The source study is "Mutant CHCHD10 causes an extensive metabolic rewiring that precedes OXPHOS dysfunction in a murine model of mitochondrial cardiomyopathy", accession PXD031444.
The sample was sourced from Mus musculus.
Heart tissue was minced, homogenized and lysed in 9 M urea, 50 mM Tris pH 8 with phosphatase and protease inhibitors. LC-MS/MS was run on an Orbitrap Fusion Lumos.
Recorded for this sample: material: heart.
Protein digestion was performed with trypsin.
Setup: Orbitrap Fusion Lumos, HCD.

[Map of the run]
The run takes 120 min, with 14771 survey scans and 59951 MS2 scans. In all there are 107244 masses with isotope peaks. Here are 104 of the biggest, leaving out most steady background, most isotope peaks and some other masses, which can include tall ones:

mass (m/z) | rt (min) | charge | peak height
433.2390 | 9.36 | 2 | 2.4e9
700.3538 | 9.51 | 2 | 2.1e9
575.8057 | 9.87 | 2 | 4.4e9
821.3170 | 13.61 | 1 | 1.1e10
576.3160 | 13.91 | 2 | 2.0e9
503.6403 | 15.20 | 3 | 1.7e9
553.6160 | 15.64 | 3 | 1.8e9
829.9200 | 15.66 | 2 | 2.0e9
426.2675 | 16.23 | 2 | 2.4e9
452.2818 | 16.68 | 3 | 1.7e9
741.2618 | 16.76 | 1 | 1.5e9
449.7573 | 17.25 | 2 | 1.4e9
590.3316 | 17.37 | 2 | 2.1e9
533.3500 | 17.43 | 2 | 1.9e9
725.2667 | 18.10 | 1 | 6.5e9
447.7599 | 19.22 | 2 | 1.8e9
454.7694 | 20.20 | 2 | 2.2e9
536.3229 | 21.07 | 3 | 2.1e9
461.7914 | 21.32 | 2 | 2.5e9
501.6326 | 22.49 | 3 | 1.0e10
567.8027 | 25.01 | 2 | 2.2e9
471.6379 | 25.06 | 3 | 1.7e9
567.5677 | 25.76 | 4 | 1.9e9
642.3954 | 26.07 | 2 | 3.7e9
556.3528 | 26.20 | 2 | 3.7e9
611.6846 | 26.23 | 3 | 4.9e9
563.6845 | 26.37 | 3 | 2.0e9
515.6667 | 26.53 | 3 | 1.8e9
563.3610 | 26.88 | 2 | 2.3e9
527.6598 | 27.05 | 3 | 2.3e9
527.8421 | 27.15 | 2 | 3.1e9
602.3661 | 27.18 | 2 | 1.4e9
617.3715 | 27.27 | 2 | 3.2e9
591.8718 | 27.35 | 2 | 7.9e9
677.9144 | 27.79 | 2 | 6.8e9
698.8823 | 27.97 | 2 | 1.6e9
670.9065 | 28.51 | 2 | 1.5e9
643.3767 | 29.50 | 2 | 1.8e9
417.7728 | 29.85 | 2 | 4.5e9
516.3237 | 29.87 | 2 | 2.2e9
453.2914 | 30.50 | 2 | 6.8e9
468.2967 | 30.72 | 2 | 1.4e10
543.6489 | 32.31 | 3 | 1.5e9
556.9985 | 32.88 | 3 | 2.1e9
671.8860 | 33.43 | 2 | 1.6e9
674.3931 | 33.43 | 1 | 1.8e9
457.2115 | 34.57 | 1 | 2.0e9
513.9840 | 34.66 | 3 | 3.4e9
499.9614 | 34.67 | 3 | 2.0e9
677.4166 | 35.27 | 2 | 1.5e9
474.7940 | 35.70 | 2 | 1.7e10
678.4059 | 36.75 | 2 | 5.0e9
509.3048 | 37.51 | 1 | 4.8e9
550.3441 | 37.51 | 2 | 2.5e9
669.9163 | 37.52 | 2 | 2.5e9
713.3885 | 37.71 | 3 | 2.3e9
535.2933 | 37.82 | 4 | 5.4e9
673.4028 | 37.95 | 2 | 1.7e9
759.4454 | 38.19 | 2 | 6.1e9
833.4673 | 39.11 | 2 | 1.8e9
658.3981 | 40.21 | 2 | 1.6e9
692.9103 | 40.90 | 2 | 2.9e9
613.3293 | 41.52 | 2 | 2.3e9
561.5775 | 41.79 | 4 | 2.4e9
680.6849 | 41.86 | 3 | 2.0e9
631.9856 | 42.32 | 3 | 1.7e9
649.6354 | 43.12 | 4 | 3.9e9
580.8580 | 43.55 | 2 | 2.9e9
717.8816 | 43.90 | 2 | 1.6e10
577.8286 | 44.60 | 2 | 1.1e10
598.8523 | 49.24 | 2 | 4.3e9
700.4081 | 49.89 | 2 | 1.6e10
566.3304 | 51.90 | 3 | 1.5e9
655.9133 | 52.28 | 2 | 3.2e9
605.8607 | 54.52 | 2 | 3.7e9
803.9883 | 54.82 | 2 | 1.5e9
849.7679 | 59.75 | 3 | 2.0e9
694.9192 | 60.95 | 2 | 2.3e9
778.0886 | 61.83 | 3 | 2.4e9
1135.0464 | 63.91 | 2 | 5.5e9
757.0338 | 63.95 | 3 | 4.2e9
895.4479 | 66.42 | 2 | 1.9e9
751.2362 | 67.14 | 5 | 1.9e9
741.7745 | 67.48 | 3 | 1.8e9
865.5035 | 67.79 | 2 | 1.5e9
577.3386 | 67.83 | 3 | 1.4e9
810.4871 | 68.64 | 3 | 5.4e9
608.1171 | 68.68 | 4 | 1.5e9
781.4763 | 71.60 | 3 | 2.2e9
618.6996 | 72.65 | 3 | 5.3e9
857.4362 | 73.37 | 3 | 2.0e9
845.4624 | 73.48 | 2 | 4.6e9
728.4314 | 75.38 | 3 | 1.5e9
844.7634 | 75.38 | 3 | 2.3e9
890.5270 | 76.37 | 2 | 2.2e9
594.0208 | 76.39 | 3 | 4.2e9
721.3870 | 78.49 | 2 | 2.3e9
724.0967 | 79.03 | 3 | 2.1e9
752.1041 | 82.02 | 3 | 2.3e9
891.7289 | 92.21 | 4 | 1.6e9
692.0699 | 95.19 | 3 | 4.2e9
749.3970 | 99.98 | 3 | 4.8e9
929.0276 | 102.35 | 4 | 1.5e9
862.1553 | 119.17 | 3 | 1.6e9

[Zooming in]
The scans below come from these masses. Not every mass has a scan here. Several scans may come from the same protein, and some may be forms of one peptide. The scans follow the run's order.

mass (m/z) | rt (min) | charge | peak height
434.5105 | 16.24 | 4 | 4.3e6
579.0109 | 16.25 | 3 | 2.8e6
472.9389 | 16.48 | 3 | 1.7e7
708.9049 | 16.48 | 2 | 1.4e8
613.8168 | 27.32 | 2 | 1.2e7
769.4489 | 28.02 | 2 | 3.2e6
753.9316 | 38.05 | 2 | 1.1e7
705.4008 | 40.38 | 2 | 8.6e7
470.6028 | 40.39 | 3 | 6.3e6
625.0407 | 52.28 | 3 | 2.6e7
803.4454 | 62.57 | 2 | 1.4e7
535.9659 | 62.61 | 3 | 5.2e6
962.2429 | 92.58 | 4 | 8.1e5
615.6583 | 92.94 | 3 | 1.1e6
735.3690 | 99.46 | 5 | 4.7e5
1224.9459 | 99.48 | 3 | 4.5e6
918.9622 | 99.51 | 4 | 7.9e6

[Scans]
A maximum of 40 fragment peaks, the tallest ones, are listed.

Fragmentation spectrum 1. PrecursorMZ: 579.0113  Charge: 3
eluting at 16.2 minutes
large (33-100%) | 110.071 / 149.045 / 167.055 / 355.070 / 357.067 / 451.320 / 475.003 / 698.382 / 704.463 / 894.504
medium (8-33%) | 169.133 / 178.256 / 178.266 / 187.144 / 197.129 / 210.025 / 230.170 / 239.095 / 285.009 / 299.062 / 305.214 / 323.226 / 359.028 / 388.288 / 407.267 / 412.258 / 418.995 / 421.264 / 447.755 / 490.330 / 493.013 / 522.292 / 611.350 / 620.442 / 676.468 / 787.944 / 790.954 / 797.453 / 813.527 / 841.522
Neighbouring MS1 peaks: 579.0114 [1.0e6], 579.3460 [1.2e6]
Labelled peaks: 451.320 [y1 +K(tmtpro)], 611.350 [y2 +C(cam)], 698.382 [y3 +S], 797.453 [y4 +V], 894.504 [y5 +P], 447.755 [y5 2+], 704.463 [b4], 841.522 [b5 +H], 421.264 [b5 2+], 197.129 [b2-H2O], 412.258 [b5-H2O 2+], 187.144 [a2], 676.468 [a4], 813.527 [a5], 490.330 [GK(tmtpro) internal], 110.071 [immonium H], 305.214 [intact tag]
Best hit: TLGK(tmtpro)HPVSC(cam)K(tmtpro), probability 99%
Source protein: Hydroxyacyl-coenzyme A dehydrogenase, mitochondrial (Hadh, Q61425)

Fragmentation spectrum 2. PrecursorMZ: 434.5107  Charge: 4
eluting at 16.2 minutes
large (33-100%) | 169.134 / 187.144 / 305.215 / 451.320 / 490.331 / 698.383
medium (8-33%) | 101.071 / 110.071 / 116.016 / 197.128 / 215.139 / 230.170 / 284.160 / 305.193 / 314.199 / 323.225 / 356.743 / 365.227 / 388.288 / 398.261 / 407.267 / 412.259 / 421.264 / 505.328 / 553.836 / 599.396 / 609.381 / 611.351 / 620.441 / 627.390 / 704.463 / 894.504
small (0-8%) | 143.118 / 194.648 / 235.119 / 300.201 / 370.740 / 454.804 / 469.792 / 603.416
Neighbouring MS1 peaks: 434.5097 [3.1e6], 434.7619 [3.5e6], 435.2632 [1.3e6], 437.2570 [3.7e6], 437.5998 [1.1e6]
The same neutral mass as scan 1, in a different charge state and at about the same time. Shared peaks include scan 1's b4, b5 2+, y1, y2, y3 and y5.
Labelled peaks: 451.320 [y1 +K(tmtpro)], 611.351 [y2 +C(cam)], 698.383 [y3 +S], 894.504 [y5 +PV], 215.139 [b2 +TL], 704.463 [b4 +GK(tmtpro)], 421.264 [b5 2+ +H], 469.792 [b6 2+ +P], 197.128 [b2-H2O], 412.259 [b5-H2O 2+], 553.836 [b8-H2O 2+], 187.144 [a2], 235.119 [HP internal], 284.160 [PVS internal], 490.331 [GK(tmtpro) internal], 603.416 [LGK(tmtpro) internal], 627.390 [GK(tmtpro)H internal], 110.071 [immonium H], 305.215 [intact tag]
Best hit: TLGK(tmtpro)HPVSC(cam)K(tmtpro), probability 99%
Source protein: Hydroxyacyl-coenzyme A dehydrogenase, mitochondrial (Hadh, Q61425)

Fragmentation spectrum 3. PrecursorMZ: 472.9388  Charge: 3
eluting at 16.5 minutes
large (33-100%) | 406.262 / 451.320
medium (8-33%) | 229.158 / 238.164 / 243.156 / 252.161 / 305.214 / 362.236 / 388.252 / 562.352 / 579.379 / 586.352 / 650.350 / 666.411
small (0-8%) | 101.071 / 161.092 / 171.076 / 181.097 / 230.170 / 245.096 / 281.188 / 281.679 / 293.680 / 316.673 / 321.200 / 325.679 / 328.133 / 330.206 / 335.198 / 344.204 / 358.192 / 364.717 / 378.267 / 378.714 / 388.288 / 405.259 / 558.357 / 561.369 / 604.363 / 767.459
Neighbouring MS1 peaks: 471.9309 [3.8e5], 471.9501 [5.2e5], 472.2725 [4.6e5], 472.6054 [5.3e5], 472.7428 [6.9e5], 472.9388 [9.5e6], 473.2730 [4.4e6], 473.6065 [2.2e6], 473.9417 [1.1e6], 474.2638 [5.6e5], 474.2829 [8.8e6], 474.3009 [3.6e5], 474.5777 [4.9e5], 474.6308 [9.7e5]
Labelled peaks: 451.320 [y1 +K(tmtpro)], 579.379 [y2 +Q], 666.411 [y3 +S], 767.459 [y4 +T], 406.262 [b1 +(tmtpro)-T], 650.350 [b3 +PM(ox)], 561.369 [y2-H2O], 562.352 [y2-NH3], 281.679 [y2-NH3 2+], 586.352 [b3-CH4SO], 378.267 [a1], 245.096 [PM(ox) internal], 101.071 [immonium Q], 305.214 [intact tag]
Best hit: (tmtpro)-TPM(ox)TSQK(tmtpro), probability 99%
Source protein: Hydroxyacyl-coenzyme A dehydrogenase, mitochondrial (Hadh, Q61425)

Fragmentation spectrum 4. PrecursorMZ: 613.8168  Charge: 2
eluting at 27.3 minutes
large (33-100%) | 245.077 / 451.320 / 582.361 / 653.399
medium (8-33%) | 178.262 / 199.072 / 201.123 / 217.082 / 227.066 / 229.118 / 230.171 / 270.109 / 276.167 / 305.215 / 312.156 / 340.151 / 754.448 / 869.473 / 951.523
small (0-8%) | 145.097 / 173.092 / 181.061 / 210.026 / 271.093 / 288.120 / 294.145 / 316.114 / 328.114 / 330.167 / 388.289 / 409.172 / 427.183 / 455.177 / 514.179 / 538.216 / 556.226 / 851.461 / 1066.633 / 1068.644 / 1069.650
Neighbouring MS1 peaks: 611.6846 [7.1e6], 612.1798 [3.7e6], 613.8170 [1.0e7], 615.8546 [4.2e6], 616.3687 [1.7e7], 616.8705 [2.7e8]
Labelled peaks: 451.320 [y1 +K(tmtpro)], 582.361 [y2 +M], 653.399 [y3 +A], 754.448 [y4 +T], 869.473 [y5 +D], 245.077 [b2 +ED], 851.461 [y5-H2O], 227.066 [b2-H2O], 340.151 [b3-H2O], 455.177 [b4-H2O], 556.226 [b5-H2O], 217.082 [a2], 330.167 [a3], 145.097 [TA-CO internal], 173.092 [TA internal], 201.123 [DI-CO internal], 229.118 [DI internal], 270.109 [DTA-H2O internal], 288.120 [DTA internal], 305.215 [intact tag]
Best hit: EDIDTAMK(tmtpro), probability 99%
Source protein: Hydroxyacyl-coenzyme A dehydrogenase, mitochondrial (Hadh, Q61425)

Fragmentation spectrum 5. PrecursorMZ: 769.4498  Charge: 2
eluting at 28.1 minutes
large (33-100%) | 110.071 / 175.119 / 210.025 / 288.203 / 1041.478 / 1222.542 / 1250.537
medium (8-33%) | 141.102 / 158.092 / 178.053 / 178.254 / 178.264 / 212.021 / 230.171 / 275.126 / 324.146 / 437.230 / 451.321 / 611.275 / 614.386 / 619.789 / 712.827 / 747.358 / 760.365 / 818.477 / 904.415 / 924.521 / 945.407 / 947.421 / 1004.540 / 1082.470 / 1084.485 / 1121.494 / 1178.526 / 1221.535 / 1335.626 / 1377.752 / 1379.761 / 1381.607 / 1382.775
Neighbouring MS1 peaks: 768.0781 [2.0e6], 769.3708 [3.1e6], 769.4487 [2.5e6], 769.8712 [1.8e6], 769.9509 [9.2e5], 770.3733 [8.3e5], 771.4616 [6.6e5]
Labelled peaks: 451.321 [y1 +K(tmtpro)], 614.386 [y2 +Y], 818.477 [y4 +GF], 1004.540 [y6 +GE], 924.521 [b6]
Best hit: K(tmtpro)TGEGFYK(tmtpro), probability 45%; else (tmtpro)-KTGEGFYK(tmtpro), probability 35%
These differ only in where the modification sits.
Source protein: Hydroxyacyl-coenzyme A dehydrogenase, mitochondrial (Hadh, Q61425), if the peptide is right

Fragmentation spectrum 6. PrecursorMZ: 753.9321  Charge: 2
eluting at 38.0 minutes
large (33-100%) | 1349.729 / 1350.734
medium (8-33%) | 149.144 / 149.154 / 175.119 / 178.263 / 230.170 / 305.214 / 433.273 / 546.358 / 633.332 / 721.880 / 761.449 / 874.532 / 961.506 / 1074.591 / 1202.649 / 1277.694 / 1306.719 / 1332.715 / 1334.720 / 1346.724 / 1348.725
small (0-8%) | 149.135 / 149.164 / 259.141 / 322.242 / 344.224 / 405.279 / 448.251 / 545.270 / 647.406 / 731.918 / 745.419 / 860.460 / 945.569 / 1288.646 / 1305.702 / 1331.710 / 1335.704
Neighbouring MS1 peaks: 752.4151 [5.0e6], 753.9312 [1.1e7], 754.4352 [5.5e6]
Labelled peaks: 175.119 [y1 +R], 448.251 [y4 +ATT], 633.332 [y6 +AN], 860.460 [y8 +NI], 961.506 [y9 +T], 1074.591 [y10 +I], 433.273 [b1 +(tmtpro)-Q], 546.358 [b2 +I], 647.406 [b3 +T], 761.449 [b4 +N], 874.532 [b5 +I], 945.569 [b6 +A], 259.141 [y2-NH3], 545.270 [y5-NH3], 405.279 [a1], 745.419 [parent-NH3 2+], 305.214 [intact tag]
Best hit: (tmtpro)-QITNIANATTR, probability 99%
Source protein: Hydroxyacyl-coenzyme A dehydrogenase, mitochondrial (Hadh, Q61425)

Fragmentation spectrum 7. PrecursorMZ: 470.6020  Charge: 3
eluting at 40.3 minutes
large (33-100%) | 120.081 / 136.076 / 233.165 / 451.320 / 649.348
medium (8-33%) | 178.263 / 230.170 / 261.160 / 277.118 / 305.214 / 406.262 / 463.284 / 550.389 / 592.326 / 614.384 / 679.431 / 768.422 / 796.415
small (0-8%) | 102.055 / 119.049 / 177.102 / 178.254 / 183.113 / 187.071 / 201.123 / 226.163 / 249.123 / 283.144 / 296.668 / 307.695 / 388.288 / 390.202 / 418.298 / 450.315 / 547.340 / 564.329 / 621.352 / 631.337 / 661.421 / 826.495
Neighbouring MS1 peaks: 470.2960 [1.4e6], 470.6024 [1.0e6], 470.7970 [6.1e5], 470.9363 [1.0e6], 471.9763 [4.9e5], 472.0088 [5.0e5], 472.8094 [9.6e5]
Labelled peaks: 451.320 [y1 +K(tmtpro)], 226.163 [y1 2+], 614.384 [y2 +Y], 307.695 [y2 2+], 406.262 [b1 +(tmtpro)-T], 463.284 [b2 +G], 592.326 [b3 +E], 649.348 [b4 +G], 796.415 [b5 +F], 631.337 [b4-H2O], 564.329 [a3], 621.352 [a4], 768.422 [a5], 187.071 [GE internal], 102.055 [immonium E], 120.081 [immonium F], 136.076 [immonium Y], 305.214 [intact tag]
Best hit: (tmtpro)-TGEGFYK(tmtpro), probability 99%
Source protein: Hydroxyacyl-coenzyme A dehydrogenase, mitochondrial (Hadh, Q61425)

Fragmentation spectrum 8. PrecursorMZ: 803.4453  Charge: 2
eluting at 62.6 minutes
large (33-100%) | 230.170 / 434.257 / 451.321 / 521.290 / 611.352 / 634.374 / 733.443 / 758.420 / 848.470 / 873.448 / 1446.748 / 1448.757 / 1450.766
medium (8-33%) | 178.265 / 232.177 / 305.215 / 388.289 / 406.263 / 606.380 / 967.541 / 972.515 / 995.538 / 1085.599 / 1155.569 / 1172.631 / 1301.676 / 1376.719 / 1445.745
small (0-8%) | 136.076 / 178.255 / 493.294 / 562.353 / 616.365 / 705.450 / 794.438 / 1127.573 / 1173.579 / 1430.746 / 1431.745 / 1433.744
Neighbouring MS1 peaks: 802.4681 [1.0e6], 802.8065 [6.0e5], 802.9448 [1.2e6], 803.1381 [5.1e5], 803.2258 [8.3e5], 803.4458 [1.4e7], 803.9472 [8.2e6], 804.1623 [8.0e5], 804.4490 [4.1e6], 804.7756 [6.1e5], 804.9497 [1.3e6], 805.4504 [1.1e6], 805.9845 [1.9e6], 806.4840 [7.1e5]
Labelled peaks: 451.321 [y1 +K(tmtpro)], 611.352 [y2 +C(cam)], 758.420 [y3 +F], 873.448 [y4 +D], 972.515 [y5 +V], 1085.599 [y6 +L], 1172.631 [y7 +S], 434.257 [b1 +(tmtpro)-E], 521.290 [b2 +S], 634.374 [b3 +L], 733.443 [b4 +V], 848.470 [b5 +D], 995.538 [b6 +F], 1155.569 [b7 +C(cam)], 616.365 [b3-H2O], 406.263 [a1], 493.294 [a2], 606.380 [a3], 705.450 [a4], 967.541 [a6], 1127.573 [a7], 794.438 [parent-H2O 2+], 305.215 [intact tag]
Best hit: (tmtpro)-ESLVDFC(cam)K(tmtpro), probability 99%
Source protein: Hydroxyacyl-coenzyme A dehydrogenase, mitochondrial (Hadh, Q61425)

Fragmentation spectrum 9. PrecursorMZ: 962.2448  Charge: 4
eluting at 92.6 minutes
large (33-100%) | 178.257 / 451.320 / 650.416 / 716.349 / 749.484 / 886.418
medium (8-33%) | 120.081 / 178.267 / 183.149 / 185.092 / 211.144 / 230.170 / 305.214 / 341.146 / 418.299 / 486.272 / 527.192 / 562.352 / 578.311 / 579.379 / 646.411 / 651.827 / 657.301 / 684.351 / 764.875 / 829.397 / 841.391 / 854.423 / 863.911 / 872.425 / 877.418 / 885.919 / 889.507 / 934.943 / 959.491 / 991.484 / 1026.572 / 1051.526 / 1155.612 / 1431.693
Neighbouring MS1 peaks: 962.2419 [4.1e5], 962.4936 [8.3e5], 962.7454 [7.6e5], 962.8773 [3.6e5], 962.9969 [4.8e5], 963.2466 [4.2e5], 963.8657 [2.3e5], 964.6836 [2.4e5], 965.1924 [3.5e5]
Labelled peaks: 451.320 [y1 +K(tmtpro)], 579.379 [y2 +Q], 650.416 [y3 +A], 749.484 [y4 +V], 418.299 [b1 +(tmtpro)-I], 646.411 [b3 +LD], 889.507 [b5 +GW], 1026.572 [b6 +H], 1155.612 [b7 +E], 578.311 [b7 2+], 651.827 [b8 2+ +M(ox)], 1431.693 [b9 +E], 716.349 [b9 2+], 764.875 [b10 2+ +P], 829.397 [b11 2+ +E], 886.418 [b12 2+ +N], 934.943 [b13 2+ +P], 991.484 [b14 2+ +L], 562.352 [y2-NH3], 877.418 [b12-H2O 2+], 183.149 [PL-CO internal], 185.092 [PS internal], 211.144 [PL internal], 341.146 [PEN internal], 486.272 [PLFQ internal], 657.301 [PSMNNL internal], 120.081 [immonium F], 305.214 [intact tag]
Best hit: (tmtpro)-ILDGWHEM(ox)EPENPLFQPSPSMNNLVAQK(tmtpro), probability 99%
Source protein: Hydroxyacyl-coenzyme A dehydrogenase, mitochondrial (Hadh, Q61425)

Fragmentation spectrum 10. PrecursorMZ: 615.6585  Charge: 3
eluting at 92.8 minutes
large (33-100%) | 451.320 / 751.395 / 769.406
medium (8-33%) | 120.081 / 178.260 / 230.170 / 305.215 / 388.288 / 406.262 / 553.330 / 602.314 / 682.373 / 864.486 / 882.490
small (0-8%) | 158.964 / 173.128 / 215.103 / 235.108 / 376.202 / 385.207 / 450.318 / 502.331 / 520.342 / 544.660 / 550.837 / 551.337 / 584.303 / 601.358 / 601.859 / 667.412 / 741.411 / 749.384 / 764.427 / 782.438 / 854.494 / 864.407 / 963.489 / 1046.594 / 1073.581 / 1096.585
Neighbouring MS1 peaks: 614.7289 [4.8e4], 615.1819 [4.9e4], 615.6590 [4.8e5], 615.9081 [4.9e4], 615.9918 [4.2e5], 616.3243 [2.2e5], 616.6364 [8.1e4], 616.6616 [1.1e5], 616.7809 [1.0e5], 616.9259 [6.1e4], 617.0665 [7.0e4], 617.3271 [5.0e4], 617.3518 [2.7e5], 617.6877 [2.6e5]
Labelled peaks: 451.320 [y1 +K(tmtpro)], 602.314 [y2 +C(triox)], 749.384 [y3 +F], 864.407 [y4 +D], 406.262 [b1 +(tmtpro)-T], 553.330 [b2 +F], 682.373 [b3 +E], 769.406 [b4 +S], 882.490 [b5 +L], 1096.585 [b7 +VD], 584.303 [y2-H2O], 751.395 [b4-H2O], 864.486 [b5-H2O], 741.411 [a4], 854.494 [a5], 215.103 [VD internal], 120.081 [immonium F], 305.215 [intact tag]
Best hit: (tmtpro)-TFESLVDFC(triox)K(tmtpro), probability 90%
Source protein: Hydroxyacyl-coenzyme A dehydrogenase, mitochondrial (Hadh, Q61425)

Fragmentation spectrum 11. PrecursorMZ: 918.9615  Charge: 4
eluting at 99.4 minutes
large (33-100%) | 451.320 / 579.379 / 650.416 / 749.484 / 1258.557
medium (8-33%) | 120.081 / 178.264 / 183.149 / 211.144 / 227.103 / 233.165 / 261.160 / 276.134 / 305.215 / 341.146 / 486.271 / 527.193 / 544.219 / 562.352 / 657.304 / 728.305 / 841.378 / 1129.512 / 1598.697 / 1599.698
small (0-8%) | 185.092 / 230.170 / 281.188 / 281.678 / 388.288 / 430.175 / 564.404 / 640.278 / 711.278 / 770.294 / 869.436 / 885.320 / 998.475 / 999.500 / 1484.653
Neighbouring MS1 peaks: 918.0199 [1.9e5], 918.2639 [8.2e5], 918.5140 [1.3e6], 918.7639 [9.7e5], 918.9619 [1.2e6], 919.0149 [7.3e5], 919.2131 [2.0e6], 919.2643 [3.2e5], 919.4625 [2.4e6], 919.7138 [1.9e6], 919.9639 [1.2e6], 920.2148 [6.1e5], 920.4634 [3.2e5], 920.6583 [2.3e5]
Compared with scan 9, the neutral mass is about 173.13 Da lighter. The peaks in common include scan 9's y1, y2, y3 and y4. Moved by the same mass: that scan's b9 to 1258.557 (b10 here).
Labelled peaks: 451.320 [y1 +K(tmtpro)], 579.379 [y2 +Q], 650.416 [y3 +A], 749.484 [y4 +V], 261.160 [b2 +FI], 869.436 [b7], 998.475 [b8 +E], 1129.512 [b9 +M], 1258.557 [b10 +E], 1484.653 [b12 +PE], 1598.697 [b13 +N], 562.352 [y2-NH3], 281.678 [y2-NH3 2+], 233.165 [a2], 183.149 [PL-CO internal], 185.092 [PS internal], 211.144 [PL internal], 227.103 [EP internal], 276.134 [FQ internal], 341.146 [PEN internal], 430.175 [PSMN internal], 486.271 [PLFQ internal], 527.193 [HEME internal], 544.219 [PSMNN internal], 657.304 [PSMNNL internal], 120.081 [immonium F], 305.215 [intact tag], 1599.698 [b13 iso1]
Best hit: FILDGWHEMEPENPLFQPSPSMNNLVAQK(tmtpro), probability 90%
Source protein: Hydroxyacyl-coenzyme A dehydrogenase, mitochondrial (Hadh, Q61425)

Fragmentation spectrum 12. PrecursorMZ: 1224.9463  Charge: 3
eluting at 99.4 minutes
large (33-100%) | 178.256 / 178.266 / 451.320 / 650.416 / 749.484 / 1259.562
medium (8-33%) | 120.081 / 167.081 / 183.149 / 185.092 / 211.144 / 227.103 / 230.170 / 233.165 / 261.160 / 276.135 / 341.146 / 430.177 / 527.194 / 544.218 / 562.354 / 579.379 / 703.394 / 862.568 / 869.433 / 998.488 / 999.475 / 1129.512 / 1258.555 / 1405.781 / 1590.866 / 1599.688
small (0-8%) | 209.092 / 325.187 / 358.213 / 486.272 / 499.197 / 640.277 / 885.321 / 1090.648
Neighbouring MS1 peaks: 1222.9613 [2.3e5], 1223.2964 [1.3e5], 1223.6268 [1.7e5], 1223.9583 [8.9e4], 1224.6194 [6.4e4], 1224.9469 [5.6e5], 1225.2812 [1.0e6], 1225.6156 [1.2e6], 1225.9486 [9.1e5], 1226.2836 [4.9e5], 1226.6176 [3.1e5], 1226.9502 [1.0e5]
Same neutral mass as scan 11, at another charge and at about the same time. The peaks in common include that scan's b2, b7, b9, b10, y1, y2, y3 and y4.
Labelled peaks: 451.320 [y1 +K(tmtpro)], 579.379 [y2 +Q], 650.416 [y3 +A], 749.484 [y4 +V], 862.568 [y5 +L], 1090.648 [y7 +NN], 1405.781 [y10 +PSM], 703.394 [y10 2+], 261.160 [b2 +FI], 869.433 [b7], 1129.512 [b9 +EM], 1258.555 [b10 +E], 562.354 [y2-NH3], 233.165 [a2], 167.081 [PS-H2O internal], 183.149 [PL-CO internal], 185.092 [PS internal], 209.092 [EP-H2O internal], 211.144 [PL internal], 227.103 [EP internal], 276.135 [FQ internal], 325.187 [NPL internal], 341.146 [PEN internal], 358.213 [PLF internal], 430.177 [PSMN internal], 486.272 [PLFQ internal], 527.194 [HEME internal], 544.218 [PSMNN internal], 120.081 [immonium F], 1259.562 [b10 iso1]
Best hit: FILDGWHEMEPENPLFQPSPSMNNLVAQK(tmtpro), probability 90%
Source protein: Hydroxyacyl-coenzyme A dehydrogenase, mitochondrial (Hadh, Q61425)

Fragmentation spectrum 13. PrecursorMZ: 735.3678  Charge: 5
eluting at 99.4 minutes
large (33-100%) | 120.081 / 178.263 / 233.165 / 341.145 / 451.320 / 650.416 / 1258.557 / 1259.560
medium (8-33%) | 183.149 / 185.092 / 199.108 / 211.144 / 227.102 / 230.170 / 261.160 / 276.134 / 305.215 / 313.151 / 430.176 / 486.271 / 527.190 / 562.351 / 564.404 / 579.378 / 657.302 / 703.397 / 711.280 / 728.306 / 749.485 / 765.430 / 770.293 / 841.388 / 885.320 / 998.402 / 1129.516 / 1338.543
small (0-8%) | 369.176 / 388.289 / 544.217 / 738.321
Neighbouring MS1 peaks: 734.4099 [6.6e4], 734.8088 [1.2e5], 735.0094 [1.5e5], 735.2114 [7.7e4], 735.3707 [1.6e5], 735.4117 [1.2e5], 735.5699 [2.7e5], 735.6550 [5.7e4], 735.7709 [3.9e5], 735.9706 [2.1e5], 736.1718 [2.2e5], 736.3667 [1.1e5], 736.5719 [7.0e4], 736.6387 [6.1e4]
Same neutral mass as scan 11, at another charge and at about the same time. The peaks in common include that scan's b2, b9, b10, y1, y2, y3 and y4.
Labelled peaks: 451.320 [y1 +K(tmtpro)], 579.378 [y2 +Q], 650.416 [y3 +A], 749.485 [y4 +V], 703.397 [y10 2+], 261.160 [b2 +FI], 1129.516 [b9], 1258.557 [b10 +E], 562.351 [y2-NH3], 233.165 [a2], 183.149 [PL-CO internal], 185.092 [PS internal], 199.108 [EP-CO internal], 211.144 [PL internal], 227.102 [EP internal], 276.134 [FQ internal], 313.151 [QPS internal], 341.145 [PEN internal], 369.176 [PSPS internal], 430.176 [PSMN internal], 486.271 [PLFQ internal], 527.190 [HEME internal], 544.217 [PSMNN internal], 657.302 [PSMNNL internal], 120.081 [immonium F], 305.215 [intact tag], 1259.560 [b10 iso1]
Best hit: FILDGWHEMEPENPLFQPSPSMNNLVAQK(tmtpro), probability 90%
Source protein: Hydroxyacyl-coenzyme A dehydrogenase, mitochondrial (Hadh, Q61425)

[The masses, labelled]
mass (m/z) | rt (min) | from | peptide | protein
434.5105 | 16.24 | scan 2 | TLGK(tmtpro)HPVSC(cam)K(tmtpro) | Hadh
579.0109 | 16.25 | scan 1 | TLGK(tmtpro)HPVSC(cam)K(tmtpro) | Hadh
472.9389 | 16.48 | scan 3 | (tmtpro)-TPM(ox)TSQK(tmtpro) | Hadh
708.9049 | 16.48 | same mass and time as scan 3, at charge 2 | (tmtpro)-TPM(ox)TSQK(tmtpro) | Hadh
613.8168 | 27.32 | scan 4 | EDIDTAMK(tmtpro) | Hadh
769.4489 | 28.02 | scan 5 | K(tmtpro)TGEGFYK(tmtpro) (only a guess) | Hadh, if the peptide is right
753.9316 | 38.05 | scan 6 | (tmtpro)-QITNIANATTR | Hadh
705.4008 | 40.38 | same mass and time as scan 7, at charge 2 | (tmtpro)-TGEGFYK(tmtpro) | Hadh
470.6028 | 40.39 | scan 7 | (tmtpro)-TGEGFYK(tmtpro) | Hadh
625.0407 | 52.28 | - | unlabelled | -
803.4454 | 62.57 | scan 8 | (tmtpro)-ESLVDFC(cam)K(tmtpro) | Hadh
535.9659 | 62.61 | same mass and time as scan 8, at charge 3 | (tmtpro)-ESLVDFC(cam)K(tmtpro) | Hadh
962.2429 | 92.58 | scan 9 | (tmtpro)-ILDGWHEM(ox)EPENPLFQPSPSMNNLVAQK(tmtpro) | Hadh
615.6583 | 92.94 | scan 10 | (tmtpro)-TFESLVDFC(triox)K(tmtpro) | Hadh
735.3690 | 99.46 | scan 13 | FILDGWHEMEPENPLFQPSPSMNNLVAQK(tmtpro) | Hadh
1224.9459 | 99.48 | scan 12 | FILDGWHEMEPENPLFQPSPSMNNLVAQK(tmtpro) | Hadh
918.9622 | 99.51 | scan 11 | FILDGWHEMEPENPLFQPSPSMNNLVAQK(tmtpro) | Hadh

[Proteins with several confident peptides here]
- Scans 1, 2, 3, 4, 6, 7, 8, 9, 10, 11, 12 and 13: 9 peptides of Hydroxyacyl-coenzyme A dehydrogenase, mitochondrial (Hadh, Q61425). These scans cover residues 152-162, 186-212, 242-249, 272-300 and 306-312 of its 314 residues. Scan 5 may belong here too.